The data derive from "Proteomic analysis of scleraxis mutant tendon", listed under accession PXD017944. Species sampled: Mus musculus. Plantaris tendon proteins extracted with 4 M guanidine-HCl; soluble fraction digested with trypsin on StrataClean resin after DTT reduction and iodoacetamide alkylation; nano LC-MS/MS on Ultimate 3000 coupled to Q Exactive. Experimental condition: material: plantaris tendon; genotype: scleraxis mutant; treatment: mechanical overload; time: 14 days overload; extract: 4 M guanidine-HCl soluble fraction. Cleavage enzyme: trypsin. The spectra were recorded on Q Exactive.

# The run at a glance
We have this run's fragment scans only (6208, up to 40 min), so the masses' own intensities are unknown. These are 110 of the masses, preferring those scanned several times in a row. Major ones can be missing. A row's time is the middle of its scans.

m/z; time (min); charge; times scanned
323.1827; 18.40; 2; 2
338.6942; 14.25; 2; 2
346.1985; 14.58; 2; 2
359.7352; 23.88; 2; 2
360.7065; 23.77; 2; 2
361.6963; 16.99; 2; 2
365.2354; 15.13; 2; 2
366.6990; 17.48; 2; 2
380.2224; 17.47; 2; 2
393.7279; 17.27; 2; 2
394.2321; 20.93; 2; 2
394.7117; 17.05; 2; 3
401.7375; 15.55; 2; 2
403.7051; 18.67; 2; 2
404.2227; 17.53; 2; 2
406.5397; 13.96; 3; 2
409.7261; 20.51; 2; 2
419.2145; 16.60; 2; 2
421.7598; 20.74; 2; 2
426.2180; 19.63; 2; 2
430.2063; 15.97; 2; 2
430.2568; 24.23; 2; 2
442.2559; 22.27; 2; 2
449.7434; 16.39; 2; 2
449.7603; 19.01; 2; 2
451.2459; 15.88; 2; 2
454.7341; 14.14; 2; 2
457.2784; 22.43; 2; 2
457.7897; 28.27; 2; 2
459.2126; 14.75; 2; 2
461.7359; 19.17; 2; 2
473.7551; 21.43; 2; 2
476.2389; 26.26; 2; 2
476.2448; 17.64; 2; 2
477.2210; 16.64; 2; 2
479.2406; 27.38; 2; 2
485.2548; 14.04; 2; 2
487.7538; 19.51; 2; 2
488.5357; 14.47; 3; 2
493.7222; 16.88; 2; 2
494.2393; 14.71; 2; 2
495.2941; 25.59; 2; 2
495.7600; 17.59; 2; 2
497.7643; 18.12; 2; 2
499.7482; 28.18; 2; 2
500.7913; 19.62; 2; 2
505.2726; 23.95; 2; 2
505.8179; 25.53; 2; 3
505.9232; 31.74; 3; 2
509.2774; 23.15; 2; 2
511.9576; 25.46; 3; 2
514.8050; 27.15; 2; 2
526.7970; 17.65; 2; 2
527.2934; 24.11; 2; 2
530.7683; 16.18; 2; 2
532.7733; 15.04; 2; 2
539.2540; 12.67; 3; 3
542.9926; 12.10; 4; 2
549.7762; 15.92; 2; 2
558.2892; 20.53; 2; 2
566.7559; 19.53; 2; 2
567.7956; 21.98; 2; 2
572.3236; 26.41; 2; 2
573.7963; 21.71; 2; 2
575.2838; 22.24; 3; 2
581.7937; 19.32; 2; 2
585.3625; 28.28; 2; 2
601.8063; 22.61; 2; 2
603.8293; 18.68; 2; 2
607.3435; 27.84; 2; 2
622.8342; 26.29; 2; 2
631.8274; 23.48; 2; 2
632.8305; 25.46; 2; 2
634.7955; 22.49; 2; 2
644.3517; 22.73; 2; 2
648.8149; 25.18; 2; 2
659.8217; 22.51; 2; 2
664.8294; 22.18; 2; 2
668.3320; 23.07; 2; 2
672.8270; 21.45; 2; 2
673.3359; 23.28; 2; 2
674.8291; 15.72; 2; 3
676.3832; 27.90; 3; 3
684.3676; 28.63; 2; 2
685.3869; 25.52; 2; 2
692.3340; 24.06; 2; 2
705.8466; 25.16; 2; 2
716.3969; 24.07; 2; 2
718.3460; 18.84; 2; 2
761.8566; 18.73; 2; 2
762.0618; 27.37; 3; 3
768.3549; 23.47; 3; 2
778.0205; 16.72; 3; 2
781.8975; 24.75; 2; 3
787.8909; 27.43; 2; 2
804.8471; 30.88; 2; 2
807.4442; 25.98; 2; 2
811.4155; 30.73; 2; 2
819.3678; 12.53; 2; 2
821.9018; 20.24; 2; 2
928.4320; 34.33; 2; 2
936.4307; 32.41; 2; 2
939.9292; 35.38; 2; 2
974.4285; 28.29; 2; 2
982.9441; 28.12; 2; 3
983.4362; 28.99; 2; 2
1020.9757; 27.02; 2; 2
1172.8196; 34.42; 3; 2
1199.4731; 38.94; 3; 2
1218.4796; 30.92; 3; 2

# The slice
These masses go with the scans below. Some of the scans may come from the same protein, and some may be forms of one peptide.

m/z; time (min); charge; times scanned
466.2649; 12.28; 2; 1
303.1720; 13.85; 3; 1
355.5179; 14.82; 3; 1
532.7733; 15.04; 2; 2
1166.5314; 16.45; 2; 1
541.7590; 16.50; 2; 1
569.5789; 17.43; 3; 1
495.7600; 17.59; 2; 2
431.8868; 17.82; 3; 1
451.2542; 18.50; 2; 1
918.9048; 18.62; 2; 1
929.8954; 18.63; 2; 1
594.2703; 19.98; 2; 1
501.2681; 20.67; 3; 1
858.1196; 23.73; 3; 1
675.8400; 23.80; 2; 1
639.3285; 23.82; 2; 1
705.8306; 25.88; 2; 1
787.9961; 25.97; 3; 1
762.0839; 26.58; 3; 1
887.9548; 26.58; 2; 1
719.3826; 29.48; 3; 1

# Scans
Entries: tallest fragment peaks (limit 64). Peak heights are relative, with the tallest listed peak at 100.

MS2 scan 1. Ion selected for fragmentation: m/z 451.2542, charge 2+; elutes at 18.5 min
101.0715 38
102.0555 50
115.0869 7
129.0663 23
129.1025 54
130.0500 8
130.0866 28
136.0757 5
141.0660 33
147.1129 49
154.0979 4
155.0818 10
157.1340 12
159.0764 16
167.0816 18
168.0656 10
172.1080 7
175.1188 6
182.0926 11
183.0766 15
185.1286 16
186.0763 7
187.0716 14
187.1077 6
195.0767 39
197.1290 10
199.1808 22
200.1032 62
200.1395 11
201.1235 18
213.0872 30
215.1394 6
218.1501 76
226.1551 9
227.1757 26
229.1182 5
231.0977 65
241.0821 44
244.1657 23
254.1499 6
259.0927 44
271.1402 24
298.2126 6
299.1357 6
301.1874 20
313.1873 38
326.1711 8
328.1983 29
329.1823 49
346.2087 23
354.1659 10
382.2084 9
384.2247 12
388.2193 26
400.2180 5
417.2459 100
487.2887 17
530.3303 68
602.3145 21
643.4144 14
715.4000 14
Peak assignments:
y1 147.11
y2 218.15
y3 346.21
y4 417.25
y5 530.33
y6 643.41
b2 259.09
y1-H2O 129.10
y1-NH3 130.09
y2-H2O 200.14
y2-NH3 201.12
y3-H2O 328.20
y3-NH3 329.18
y4-NH3 400.22
b2-H2O 241.08
b3-H2O 354.17
a1 102.06
a2 231.10
LA-CO internal 157.13
AQ-CO internal 172.11
LA internal 185.13
IL-CO internal 199.18
AQ internal 200.10
IL internal 227.18
AQA internal 271.14
ILA internal 298.21
LAQ internal 313.19
LAQA internal 384.22
Q immonium 101.07
Putative peptide: EEILAQAK
Chance of being right: 99%
Could also be: none

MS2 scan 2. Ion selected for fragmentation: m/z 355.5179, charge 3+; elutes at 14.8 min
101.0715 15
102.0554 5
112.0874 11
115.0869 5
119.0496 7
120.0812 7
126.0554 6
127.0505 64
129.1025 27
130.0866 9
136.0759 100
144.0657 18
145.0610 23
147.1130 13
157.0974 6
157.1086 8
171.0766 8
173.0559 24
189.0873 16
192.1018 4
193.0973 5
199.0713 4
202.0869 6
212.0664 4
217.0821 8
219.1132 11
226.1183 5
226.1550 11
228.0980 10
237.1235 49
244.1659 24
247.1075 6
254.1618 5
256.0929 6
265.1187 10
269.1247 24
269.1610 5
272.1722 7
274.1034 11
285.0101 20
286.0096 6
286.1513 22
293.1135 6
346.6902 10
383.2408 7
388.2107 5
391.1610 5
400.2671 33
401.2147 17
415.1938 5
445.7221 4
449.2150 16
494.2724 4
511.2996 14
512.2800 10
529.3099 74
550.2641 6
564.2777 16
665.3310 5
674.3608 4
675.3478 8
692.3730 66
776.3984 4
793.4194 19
Peak assignments:
y1 147.11
y2 244.17
y3 400.27
y4 529.31
y5 692.37
y5^2 346.69
y6 793.42
b2 157.10
y1-NH3 130.09
y2-H2O 226.16
y3-NH3 383.24
y4-H2O 511.30
y4-NH3 512.28
y5-H2O 674.36
y5-NH3 675.35
y6-NH3 776.40
y6-H2O^2 388.21
y7-H2O^2 445.72
a2 129.10
GD-CO internal 145.06
GD internal 173.06
DT-CO internal 189.09
DT-H2O internal 199.07
DT internal 217.08
TY-CO internal 237.12
TY-H2O internal 247.11
RP internal 254.16
GDT-H2O internal 256.09
TY internal 265.12
GDT internal 274.10
ER internal 286.15
YE internal 293.11
YER internal 449.22
TYER internal 550.26
E immonium 102.06
R-NH3 immonium 112.09
Y immonium 136.08
Putative peptide: VGDTYERPK
Chance of being right: 99%
Could also be: none

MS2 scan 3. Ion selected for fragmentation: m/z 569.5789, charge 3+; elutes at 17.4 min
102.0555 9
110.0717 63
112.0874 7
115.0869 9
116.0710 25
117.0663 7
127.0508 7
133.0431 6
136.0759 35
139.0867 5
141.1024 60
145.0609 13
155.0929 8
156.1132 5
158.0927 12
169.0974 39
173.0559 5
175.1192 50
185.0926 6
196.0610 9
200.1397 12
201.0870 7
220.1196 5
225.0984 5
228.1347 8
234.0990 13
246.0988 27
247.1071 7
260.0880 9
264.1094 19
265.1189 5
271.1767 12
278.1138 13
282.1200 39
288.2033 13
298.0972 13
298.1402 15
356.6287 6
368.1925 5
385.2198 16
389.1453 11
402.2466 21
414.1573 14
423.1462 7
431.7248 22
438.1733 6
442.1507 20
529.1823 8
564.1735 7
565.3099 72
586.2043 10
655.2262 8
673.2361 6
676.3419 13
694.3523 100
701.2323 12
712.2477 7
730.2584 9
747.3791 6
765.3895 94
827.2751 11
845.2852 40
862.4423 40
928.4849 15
Peak assignments:
y1 175.12
y2 288.20
y3 402.25
y4 565.31
y5 694.35
y6 765.39
y7 862.44
y7^2 431.72
b2 145.06
b3 282.12
b4 442.15
b5 529.18
b6 586.20
b7 673.24
b8 730.26
b9 845.29
b9^2 423.15
y1-NH3 158.09
y2-NH3 271.18
y3-NH3 385.22
y5-H2O 676.34
y6-H2O 747.38
b2-H2O 127.05
b3-H2O 264.11
b7-H2O 655.23
b8-H2O 712.25
b8-H2O^2 356.63
b9-H2O 827.28
a2 117.07
a4 414.16
PA-CO internal 141.10
PA internal 169.10
GD internal 173.06
NL-CO internal 200.14
AE internal 201.09
SH internal 225.10
NL internal 228.13
SGD internal 260.09
YN internal 278.11
HC[Carbamidomethyl] internal 298.10
PAE internal 298.14
E immonium 102.06
H immonium 110.07
R-NH3 immonium 112.09
C(cam) immonium 133.04
Y immonium 136.08
Putative peptide: GSHC[Carbamidomethyl]SGSGDPAEYNLR
Chance of being right: 99%
Could also be: none

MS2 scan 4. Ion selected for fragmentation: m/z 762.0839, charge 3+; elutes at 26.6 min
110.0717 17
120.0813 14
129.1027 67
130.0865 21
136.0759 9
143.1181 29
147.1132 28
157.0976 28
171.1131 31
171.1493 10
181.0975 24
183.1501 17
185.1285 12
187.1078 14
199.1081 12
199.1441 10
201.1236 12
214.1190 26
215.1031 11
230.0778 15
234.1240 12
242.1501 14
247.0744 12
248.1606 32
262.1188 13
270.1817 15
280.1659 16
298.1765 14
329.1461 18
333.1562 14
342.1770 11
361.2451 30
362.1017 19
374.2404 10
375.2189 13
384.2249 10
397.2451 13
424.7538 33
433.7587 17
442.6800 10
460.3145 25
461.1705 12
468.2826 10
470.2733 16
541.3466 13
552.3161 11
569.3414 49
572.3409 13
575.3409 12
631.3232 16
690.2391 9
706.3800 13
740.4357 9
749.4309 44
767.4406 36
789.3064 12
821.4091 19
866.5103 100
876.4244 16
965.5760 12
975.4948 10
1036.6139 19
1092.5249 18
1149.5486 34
Peak assignments:
y1 147.11
y2 248.16
y3 361.25
y4 460.31
y5 575.34
y6 706.38
y7 821.41
y10 1092.52
y11 1149.55
b4 470.27
b5 569.34
b7 767.44
b7^2 384.22
b8 866.51
b8^2 433.76
b9 965.58
b10 1036.61
y1-H2O 129.10
y1-NH3 130.09
b5-NH3 552.32
b7-H2O 749.43
b7-H2O^2 375.22
b8-H2O^2 424.75
a5 541.35
VA-CO internal 143.12
VA internal 171.11
VV-CO internal 171.15
PT-H2O internal 181.10
DV-CO internal 187.11
PT internal 199.11
VV internal 199.14
TV internal 201.12
NV internal 214.12
DV internal 215.10
GGD internal 230.08
DM internal 247.07
VVA internal 270.18
VPT-H2O internal 280.17
VPT internal 298.18
VGGD internal 329.15
QNV internal 342.18
DMD internal 362.10
VVPT internal 397.25
DVDM internal 461.17
PTVVA internal 468.28
Putative peptide: KQNVVPTVVAVGGDVDMDVLTK
Chance of being right: 99%
Could also be: none
Apparently also in the isolation window: GVVNFAVVITDGHVTGSPC[Carbamidomethyl]GGIK (3+), giving b2 157.10, y4 374.24, y6 631.32, y9 876.42, y10 975.49

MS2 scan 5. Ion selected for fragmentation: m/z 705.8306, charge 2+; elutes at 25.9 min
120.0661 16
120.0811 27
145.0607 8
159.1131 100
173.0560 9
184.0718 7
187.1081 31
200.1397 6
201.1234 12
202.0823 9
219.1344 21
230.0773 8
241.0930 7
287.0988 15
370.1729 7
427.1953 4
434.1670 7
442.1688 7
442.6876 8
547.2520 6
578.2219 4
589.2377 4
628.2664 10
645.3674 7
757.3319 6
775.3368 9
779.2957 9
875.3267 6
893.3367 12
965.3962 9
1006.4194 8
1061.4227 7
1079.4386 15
Peak assignments:
y1 120.07
y2 219.13
b2 187.11
b12 965.40
b13 1079.44
y2-H2O 201.12
b5-H2O 370.17
b6-H2O 427.20
b9-H2O 628.27
b10-H2O 775.34
b13-H2O 1061.42
a2 159.11
GS internal 145.06
GD internal 173.06
GGS-H2O internal 184.07
GGS internal 202.08
DN internal 230.08
GDN internal 287.10
FGDN internal 434.17
F immonium 120.08
Putative peptide: SVGGSGGGSFGDNLVT
Chance of being right: 90%
Could also be: none

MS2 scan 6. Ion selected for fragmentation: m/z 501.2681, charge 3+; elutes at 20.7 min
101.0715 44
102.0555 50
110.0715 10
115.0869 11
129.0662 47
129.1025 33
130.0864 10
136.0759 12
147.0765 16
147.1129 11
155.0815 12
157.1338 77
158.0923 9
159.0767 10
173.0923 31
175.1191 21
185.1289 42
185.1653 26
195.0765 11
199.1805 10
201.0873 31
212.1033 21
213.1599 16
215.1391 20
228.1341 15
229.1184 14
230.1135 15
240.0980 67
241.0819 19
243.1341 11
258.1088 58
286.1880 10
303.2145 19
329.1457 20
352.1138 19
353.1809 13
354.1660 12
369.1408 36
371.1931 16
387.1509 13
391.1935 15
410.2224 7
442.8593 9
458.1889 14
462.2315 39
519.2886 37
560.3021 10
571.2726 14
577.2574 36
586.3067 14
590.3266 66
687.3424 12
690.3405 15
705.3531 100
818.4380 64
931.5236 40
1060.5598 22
Peak assignments:
y1 175.12
y3 391.19
y4 462.23
y5 577.26
y6 690.34
y12^2 687.34
y1-NH3 158.09
Q immonium 101.07
E immonium 102.06
Putative peptide: KIAEQELLDASER
Chance of being right: 90%
Could also be: none

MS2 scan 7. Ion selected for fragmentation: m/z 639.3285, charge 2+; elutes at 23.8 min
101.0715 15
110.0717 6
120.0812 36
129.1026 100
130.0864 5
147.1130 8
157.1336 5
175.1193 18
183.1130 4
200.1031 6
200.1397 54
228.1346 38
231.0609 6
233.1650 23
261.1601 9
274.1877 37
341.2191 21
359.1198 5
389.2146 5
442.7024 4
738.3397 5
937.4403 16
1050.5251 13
Peak assignments: none
Putative peptide: no reliable match

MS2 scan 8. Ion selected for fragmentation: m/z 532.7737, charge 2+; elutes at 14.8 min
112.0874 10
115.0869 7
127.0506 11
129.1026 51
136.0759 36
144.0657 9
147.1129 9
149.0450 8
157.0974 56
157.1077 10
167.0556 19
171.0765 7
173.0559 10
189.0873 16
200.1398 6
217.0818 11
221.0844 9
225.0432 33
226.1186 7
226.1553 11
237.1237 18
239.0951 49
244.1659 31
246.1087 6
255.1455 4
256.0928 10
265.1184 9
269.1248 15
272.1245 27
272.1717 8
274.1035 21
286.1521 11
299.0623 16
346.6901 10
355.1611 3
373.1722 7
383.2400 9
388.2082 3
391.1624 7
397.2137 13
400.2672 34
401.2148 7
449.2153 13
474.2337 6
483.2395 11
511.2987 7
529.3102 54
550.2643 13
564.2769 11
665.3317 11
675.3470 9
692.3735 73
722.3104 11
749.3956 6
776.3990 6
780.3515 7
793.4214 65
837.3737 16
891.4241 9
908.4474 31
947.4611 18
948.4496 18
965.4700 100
The same neutral mass as scan 2, in a different charge state and at about the same time. Recurring here: that scan's b2, y1, y2, y3, y4, y5, y5^2 and y6.
Peak assignments:
y1 147.11
y2 244.17
y3 400.27
y4 529.31
y5 692.37
y5^2 346.69
y6 793.42
y6^2 397.21
y7 908.45
y8 965.47
y8^2 483.24
b2 157.10
b3 272.12
b4 373.17
y2-H2O 226.16
y3-NH3 383.24
y4-H2O 511.30
y5-NH3 675.35
y6-NH3 776.40
y6-H2O^2 388.21
y7-NH3 891.42
y8-H2O 947.46
y8-NH3 948.45
y8-H2O^2 474.23
b4-H2O 355.16
a2 129.10
GD internal 173.06
DT-CO internal 189.09
DT internal 217.08
TY-CO internal 237.12
GDT-H2O internal 256.09
TY internal 265.12
GDT internal 274.10
ER internal 286.15
YER internal 449.22
TYER internal 550.26
R-NH3 immonium 112.09
Y immonium 136.08
Putative peptide: VGDTYERPK
Chance of being right: 99%
Could also be: none

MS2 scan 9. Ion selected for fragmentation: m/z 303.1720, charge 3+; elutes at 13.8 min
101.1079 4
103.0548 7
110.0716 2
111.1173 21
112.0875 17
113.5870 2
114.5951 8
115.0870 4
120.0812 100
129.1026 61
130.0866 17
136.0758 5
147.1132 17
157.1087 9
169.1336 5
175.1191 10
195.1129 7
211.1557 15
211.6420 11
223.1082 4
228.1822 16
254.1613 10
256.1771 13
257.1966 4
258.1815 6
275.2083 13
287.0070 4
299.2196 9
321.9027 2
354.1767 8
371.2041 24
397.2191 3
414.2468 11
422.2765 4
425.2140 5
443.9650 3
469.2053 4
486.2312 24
Peak assignments:
y1 147.11
y2 275.21
y3 422.28
y3^2 211.64
b2 256.18
b3 371.20
b4 486.23
y1-H2O 129.10
y1-NH3 130.09
y2-H2O 257.20
y2-NH3 258.18
b3-NH3 354.18
b4-NH3 469.21
a2 228.18
K immonium 101.11
R-NH3 immonium 112.09
F immonium 120.08
Putative peptide: RVDDFKK
Chance of being right: 99%
Could also be: none

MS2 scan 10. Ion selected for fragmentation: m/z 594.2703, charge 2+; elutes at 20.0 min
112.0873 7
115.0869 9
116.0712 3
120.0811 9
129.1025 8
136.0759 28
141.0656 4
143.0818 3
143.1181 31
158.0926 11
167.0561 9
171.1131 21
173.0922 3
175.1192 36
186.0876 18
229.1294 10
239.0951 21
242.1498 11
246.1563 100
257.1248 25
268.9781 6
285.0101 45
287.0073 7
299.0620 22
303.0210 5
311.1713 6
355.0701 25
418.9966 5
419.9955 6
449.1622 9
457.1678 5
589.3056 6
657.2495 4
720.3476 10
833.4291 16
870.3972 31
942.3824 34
Peak assignments:
y1 175.12
y2 246.16
b2 143.08
b4 457.17
b6 657.25
b9 942.38
y1-NH3 158.09
y2-NH3 229.13
a2 115.09
R-NH3 immonium 112.09
Y immonium 136.08
Putative peptide: AAYEAELGDAR with a sodium ion in place of a proton (+21.982 Da); the site is not settled
Chance of being right: 90%
Could also be: none

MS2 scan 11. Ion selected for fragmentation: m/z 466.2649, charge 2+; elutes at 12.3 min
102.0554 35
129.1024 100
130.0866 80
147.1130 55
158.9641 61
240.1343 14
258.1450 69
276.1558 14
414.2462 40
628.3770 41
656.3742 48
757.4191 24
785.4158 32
Peak assignments:
y1 147.11
y2 276.16
b2 258.15
b5 656.37
b6 785.42
y1-H2O 129.10
y1-NH3 130.09
y3-H2O 414.25
b2-H2O 240.13
a1 102.06
a5 628.38
a6 757.42
Putative peptide: EKIEREK
Chance of being right: 50%
Could also be: ERLEKEK (10%); ERKELEK (10%); something else (30%)
More than one sequence is compatible with the scan.

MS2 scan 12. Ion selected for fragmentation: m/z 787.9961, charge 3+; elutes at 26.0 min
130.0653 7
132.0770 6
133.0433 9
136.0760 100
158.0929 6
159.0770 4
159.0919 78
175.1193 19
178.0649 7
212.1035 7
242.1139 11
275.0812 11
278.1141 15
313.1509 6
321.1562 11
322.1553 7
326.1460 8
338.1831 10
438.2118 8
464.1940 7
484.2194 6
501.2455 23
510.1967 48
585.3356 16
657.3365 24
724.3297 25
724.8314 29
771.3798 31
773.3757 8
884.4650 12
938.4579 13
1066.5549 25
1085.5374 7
Peak assignments:
y1 175.12
y2 338.18
y3 501.25
y5 657.34
y6 771.38
y7 884.47
y9 1085.54
b3 278.11
b4 464.19
y1-NH3 158.09
y2-NH3 321.16
y3-NH3 484.22
NC[Carbamidomethyl] internal 275.08
C(cam) immonium 133.04
Y immonium 136.08
W immonium 159.09
Putative peptide: GGYWYNC[Carbamidomethyl]C[Carbamidomethyl]TDSNLNGVYYR
Chance of being right: 99%
Could also be: none

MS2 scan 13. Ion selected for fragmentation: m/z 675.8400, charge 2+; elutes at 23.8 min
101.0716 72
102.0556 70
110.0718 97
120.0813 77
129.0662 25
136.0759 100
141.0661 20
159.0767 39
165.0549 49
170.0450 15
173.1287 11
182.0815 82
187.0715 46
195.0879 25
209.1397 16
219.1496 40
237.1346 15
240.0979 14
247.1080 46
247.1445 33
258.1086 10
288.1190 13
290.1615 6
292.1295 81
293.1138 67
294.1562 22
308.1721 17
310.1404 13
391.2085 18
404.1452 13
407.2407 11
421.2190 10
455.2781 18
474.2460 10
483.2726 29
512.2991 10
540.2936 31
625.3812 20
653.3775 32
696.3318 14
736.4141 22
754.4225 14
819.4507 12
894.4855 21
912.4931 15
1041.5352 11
Peak assignments:
y1 182.08
y2 310.14
b2 247.14
b4 483.27
b5 540.29
b6 653.38
b7 754.42
b9 912.49
b10 1041.54
y2-H2O 292.13
y2-NH3 293.11
b7-H2O 736.41
b9-H2O 894.49
a2 219.15
a4 455.28
a5 512.30
a6 625.38
TG-H2O internal 141.07
TG internal 159.08
GE internal 187.07
HG internal 195.09
VH-CO internal 209.14
VH internal 237.13
EQ-H2O internal 240.10
EQ internal 258.11
TGE internal 288.12
VHG internal 294.16
HGL internal 308.17
VHGL internal 407.24
Q immonium 101.07
E immonium 102.06
H immonium 110.07
F immonium 120.08
Y immonium 136.08
Putative peptide: FVVHGLTTGEQY
Chance of being right: 99%
Could also be: none

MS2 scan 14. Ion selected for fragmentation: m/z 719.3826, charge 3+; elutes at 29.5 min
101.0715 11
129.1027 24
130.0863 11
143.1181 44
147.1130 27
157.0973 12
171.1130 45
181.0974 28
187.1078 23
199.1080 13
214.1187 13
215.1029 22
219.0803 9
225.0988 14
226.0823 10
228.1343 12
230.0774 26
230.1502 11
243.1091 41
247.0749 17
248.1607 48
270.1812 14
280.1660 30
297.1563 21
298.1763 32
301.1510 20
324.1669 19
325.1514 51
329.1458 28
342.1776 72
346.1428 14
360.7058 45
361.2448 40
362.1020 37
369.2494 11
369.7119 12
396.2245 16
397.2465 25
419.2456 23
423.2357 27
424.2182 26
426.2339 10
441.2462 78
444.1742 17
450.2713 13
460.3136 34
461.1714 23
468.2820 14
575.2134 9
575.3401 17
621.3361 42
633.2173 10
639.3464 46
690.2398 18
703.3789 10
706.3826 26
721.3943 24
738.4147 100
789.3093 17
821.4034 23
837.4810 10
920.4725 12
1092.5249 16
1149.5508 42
Compared with scan 4, the neutral mass is about 128.10 Da lighter. Shared peaks include that scan's y2, y3, y4, y5, y6, y7, y10 and y11. Moved by the same mass: that scan's b4 to 342.18 (b3 here), b5 to 441.25 (b4 here), b7 to 639.35 (b6 here), b8 to 738.41 (b7 here), b9 to 837.48 (b8 here).
Peak assignments:
y1 147.11
y2 248.16
y3 361.24
y4 460.31
y5 575.34
y6 706.38
y7 821.40
y8 920.47
y10 1092.52
y11 1149.55
b2 243.11
b3 342.18
b4 441.25
b6 639.35
b7 738.41
b8 837.48
y1-H2O 129.10
y1-NH3 130.09
y2-H2O 230.15
b2-H2O 225.10
b2-NH3 226.08
b3-H2O 324.17
b3-NH3 325.15
b4-H2O 423.24
b4-NH3 424.22
b6-H2O 621.34
b7-NH3 721.39
a1 101.07
VA-CO internal 143.12
VG internal 157.10
VA internal 171.11
PT-H2O internal 181.10
DV-CO internal 187.11
PT internal 199.11
NV internal 214.12
DV internal 215.10
DM-CO internal 219.08
AVG internal 228.13
GGD internal 230.08
DM internal 247.07
VVA internal 270.18
VPT-H2O internal 280.17
VPT internal 298.18
VGGD internal 329.15
VDM internal 346.14
DMD internal 362.10
VVAV internal 369.25
VVPT internal 397.25
DVDM internal 461.17
PTVVA internal 468.28
Putative peptide: QNVVPTVVAVGGDVDMDVLTK
Chance of being right: 99%
Could also be: none

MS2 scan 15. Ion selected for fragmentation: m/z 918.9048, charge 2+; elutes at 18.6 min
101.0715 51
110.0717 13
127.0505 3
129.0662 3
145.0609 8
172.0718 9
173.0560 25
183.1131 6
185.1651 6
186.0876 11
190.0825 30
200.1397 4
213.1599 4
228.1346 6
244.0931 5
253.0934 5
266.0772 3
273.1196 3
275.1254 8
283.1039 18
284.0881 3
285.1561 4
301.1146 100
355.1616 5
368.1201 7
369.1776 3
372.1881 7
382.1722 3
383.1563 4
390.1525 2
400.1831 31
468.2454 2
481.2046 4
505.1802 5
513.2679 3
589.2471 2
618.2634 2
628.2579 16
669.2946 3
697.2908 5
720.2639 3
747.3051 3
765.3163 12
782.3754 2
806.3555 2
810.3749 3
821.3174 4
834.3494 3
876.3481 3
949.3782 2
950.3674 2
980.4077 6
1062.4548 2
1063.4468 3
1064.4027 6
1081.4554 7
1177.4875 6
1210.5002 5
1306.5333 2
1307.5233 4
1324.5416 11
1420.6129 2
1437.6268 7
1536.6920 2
Peak assignments:
y5 628.26
y6 765.32
y8 980.41
y9 1081.46
y10 1210.50
y11 1324.54
y12 1437.63
y13 1536.69
b2 173.06
b3 301.11
b4 400.18
b5 513.27
y6-H2O 747.31
y7-NH3 876.35
y9-H2O 1063.45
y11-H2O 1306.53
y11-NH3 1307.52
b3-H2O 283.10
b3-NH3 284.09
b4-H2O 382.17
b4-NH3 383.16
a2 145.06
a3 273.12
a4 372.19
VI-CO internal 185.17
GQ internal 186.09
QV-CO internal 200.14
VI internal 213.16
QV internal 228.13
NE internal 244.09
HD internal 253.09
HH internal 275.13
GQV internal 285.16
HDD internal 368.12
HHD internal 390.15
HDDL internal 481.20
HHDD internal 505.18
Q immonium 101.07
H immonium 110.07
Putative peptide: DGQVINETSQHHDDLE
Chance of being right: 99%
Could also be: none

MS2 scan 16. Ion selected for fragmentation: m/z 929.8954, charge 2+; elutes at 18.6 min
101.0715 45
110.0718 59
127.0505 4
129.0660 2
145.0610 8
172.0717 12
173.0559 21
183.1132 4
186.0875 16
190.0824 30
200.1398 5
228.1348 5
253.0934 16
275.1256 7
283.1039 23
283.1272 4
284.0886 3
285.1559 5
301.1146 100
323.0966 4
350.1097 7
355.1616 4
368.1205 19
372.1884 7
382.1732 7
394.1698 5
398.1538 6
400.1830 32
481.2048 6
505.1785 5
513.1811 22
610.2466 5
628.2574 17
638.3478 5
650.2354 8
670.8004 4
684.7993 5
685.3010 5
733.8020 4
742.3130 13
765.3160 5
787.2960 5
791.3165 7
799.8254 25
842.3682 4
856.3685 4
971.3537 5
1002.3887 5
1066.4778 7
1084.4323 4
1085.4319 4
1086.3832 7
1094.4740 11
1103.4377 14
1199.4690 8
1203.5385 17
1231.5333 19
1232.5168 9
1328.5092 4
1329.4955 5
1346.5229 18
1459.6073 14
Peak assignments: none
Putative peptide: not identified

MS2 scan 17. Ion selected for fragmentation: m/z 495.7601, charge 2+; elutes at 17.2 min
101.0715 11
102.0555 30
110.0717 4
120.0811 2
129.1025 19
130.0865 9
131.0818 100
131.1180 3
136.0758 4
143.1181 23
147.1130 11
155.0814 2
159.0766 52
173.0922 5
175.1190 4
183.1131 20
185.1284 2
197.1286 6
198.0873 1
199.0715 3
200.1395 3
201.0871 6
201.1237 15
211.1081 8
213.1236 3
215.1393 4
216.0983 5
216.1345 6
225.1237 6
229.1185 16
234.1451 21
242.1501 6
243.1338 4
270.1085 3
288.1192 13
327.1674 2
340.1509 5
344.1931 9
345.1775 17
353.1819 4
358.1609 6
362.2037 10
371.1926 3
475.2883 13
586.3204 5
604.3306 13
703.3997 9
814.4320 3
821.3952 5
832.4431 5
Peak assignments:
y1 147.11
y2 234.15
y3 362.20
y4 475.29
y5 604.33
y6 703.40
y7 832.44
b2 159.08
b3 288.12
y1-H2O 129.10
y1-NH3 130.09
y2-H2O 216.13
y3-H2O 344.19
y3-NH3 345.18
y5-H2O 586.32
y7-H2O 814.43
b3-H2O 270.11
a2 131.08
AE-CO internal 173.09
QS-H2O internal 198.09
AE internal 201.09
EV-CO internal 201.12
EV-H2O internal 211.11
EL-CO internal 215.14
QS internal 216.10
EL-H2O internal 225.12
EV internal 229.12
LQ internal 242.15
EL internal 243.13
EVE-H2O internal 340.15
ELQ-H2O internal 353.18
EVE internal 358.16
ELQ internal 371.19
Q immonium 101.07
E immonium 102.06
Putative peptide: SAEVELQSK
Chance of being right: 99%
Could also be: none

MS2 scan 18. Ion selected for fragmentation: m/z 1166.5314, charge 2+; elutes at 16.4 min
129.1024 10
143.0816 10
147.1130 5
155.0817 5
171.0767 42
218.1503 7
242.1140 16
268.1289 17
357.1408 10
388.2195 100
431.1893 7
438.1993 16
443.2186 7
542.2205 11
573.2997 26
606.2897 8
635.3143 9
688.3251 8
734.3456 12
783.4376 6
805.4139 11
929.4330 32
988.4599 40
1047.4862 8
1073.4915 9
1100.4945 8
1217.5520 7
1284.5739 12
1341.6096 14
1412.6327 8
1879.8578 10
Peak assignments: none
Putative peptide: unassigned

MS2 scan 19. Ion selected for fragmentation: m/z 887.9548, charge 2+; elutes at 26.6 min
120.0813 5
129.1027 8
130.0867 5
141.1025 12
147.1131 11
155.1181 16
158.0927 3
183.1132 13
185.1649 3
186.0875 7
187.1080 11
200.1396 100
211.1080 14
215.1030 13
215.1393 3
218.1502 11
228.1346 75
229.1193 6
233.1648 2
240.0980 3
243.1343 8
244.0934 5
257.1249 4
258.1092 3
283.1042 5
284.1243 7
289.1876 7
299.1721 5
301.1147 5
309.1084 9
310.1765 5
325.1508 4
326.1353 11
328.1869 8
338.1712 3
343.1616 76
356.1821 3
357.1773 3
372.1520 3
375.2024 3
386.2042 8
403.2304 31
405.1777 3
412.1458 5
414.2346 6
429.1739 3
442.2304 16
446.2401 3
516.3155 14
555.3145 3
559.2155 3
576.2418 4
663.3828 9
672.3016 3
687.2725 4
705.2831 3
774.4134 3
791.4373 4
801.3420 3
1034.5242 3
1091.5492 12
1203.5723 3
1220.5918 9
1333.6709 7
Peak assignments: none
Putative peptide: no confident match

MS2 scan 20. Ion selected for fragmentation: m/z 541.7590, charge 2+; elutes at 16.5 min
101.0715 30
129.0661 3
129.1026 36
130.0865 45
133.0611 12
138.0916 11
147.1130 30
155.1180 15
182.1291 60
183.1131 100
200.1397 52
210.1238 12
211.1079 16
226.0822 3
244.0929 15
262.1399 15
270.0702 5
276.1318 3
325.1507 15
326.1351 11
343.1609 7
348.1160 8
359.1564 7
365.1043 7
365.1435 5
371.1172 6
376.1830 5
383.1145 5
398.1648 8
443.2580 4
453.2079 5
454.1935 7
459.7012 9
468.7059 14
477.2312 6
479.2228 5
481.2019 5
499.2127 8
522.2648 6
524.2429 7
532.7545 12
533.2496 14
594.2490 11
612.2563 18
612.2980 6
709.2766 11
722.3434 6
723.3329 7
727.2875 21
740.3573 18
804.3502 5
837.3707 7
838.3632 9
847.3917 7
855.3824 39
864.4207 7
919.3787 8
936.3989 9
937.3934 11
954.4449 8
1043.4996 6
Peak assignments:
y1 147.11
y3 398.16
y4 499.21
y5 612.30
y6 740.36
y7 855.38
y8 954.44
b3 343.16
b8 936.40
y1-H2O 129.10
y1-NH3 130.09
y4-H2O 481.20
y6-H2O 722.34
y6-NH3 723.33
y7-H2O 837.37
y7-NH3 838.36
b2-H2O 210.12
b2-NH3 211.11
b3-H2O 325.15
b3-NH3 326.14
b4-H2O 453.21
b4-NH3 454.19
b8-NH3 919.38
a1 101.07
a2 200.14
precursor-H2O^2 532.75
precursor-NH3^2 533.25
DQ internal 244.09
Putative peptide: QVDQLTNDK + a sodium ion in place of a proton (+21.982 Da) (site open)
Chance of being right: 90%
Could also be: none

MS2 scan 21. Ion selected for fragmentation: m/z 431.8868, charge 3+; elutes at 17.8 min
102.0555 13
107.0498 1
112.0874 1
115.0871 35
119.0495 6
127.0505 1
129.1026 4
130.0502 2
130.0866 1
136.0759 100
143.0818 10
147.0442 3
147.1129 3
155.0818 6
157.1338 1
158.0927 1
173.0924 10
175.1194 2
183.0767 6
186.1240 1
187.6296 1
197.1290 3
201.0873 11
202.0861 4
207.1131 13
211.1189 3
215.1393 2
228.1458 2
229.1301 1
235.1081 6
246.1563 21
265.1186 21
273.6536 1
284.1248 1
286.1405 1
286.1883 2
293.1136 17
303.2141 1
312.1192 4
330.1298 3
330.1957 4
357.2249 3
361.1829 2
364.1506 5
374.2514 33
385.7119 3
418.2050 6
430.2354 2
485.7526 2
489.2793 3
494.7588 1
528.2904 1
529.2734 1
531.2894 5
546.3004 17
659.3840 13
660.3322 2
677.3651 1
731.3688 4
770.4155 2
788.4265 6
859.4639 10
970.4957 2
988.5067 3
Peak assignments:
y1 147.11
y2 303.21
y3 374.25
y3^2 187.63
y4 489.28
y5 546.30
y5^2 273.65
y6 659.38
y6^2 330.20
y7 788.43
y8 859.46
y8^2 430.24
y9 988.51
y9^2 494.76
b2 143.08
y1-H2O 129.10
y1-NH3 130.09
y2-NH3 286.19
y3-NH3 357.22
y5-H2O 528.29
y5-NH3 529.27
y7-H2O 770.42
y7-H2O^2 385.71
y9-H2O 970.50
y9-H2O^2 485.75
a2 115.09
EA-CO internal 173.09
EA-H2O internal 183.08
EA internal 201.09
AY-CO internal 207.11
AR internal 228.15
AY internal 235.11
YE-CO internal 265.12
LGD internal 286.14
YE internal 293.11
EAE-H2O internal 312.12
EAE internal 330.13
AYE internal 364.15
E immonium 102.06
R-NH3 immonium 112.09
Y immonium 136.08
Putative peptide: AAYEAELGDARK
Chance of being right: 99%
Could also be: none

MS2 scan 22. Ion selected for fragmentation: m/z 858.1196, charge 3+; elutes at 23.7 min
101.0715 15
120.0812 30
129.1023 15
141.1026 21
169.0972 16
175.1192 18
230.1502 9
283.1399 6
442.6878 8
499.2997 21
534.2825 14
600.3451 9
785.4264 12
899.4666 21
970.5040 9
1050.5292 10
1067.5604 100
Peak assignments:
y1 175.12
y4 499.30
y5 600.35
y7 785.43
y8 899.47
y9 970.50
y10 1067.56
y10^2 534.28
b2 230.15
y10-NH3 1050.53
PA-CO internal 141.10
PA internal 169.10
PAN internal 283.14
Q immonium 101.07
F immonium 120.08
Putative peptide: TKTETITGFQVDAIPANGQTPVQR
Chance of being right: 90%
Could also be: none

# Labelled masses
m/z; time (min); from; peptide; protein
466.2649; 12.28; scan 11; EKIEREK (only a guess); -
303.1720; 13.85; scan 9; RVDDFKK; Cavin1
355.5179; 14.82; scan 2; VGDTYERPK; Fn1
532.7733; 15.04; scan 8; VGDTYERPK; Fn1
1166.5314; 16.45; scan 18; unknown; -
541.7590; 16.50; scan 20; QVDQLTNDK and a sodium ion in place of a proton (+21.982 Da), position not fixed by the fragments; Vim
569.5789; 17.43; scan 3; GSHC[Carbamidomethyl]SGSGDPAEYNLR; Lmna
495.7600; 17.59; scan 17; SAEVELQSK; Plec
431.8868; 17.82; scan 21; AAYEAELGDARK; Lmna
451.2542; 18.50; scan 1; EEILAQAK; Myh9
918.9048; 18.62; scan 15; DGQVINETSQHHDDLE; Vim
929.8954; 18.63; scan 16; unknown; -
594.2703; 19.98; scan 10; AAYEAELGDAR with a sodium ion in place of a proton (+21.982 Da) (unlocalised); Lmna
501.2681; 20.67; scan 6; KIAEQELLDASER; Myh1 (or a close relative)
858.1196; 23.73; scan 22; TKTETITGFQVDAIPANGQTPVQR; Fn1
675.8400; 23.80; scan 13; FVVHGLTTGEQY; Myom2
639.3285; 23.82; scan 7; unknown; -
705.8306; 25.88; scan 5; SVGGSGGGSFGDNLVT; Lmna
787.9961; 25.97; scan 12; GGYWYNC[Carbamidomethyl]C[Carbamidomethyl]TDSNLNGVYYR; Angptl7
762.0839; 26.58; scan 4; KQNVVPTVVAVGGDVDMDVLTK; Col6a2
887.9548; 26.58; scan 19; unknown; -
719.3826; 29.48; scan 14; QNVVPTVVAVGGDVDMDVLTK; Col6a2

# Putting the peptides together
- Scans 2, 8 and 22: 2 peptides of Fibronectin (Fn1, P11276). These scans cover residues 109-117 and 1926-1949 of its 2477 residues.
- Scans 3, 5, 10 and 21: 4 peptides of Prelamin-A/C (Lmna, P48678). These scans cover residues 79-90, 569-584 and 629-644 of its 665 residues.
- Scans 4 and 14: 2 peptides of Collagen alpha-2(VI) chain (Col6a2, Q02788). These scans cover residues 981-1002 of its 1034 residues.
- Scans 15 and 20: 2 peptides of Vimentin (Vim, P20152). These scans cover residues 160-168 and 451-466 of its 466 residues.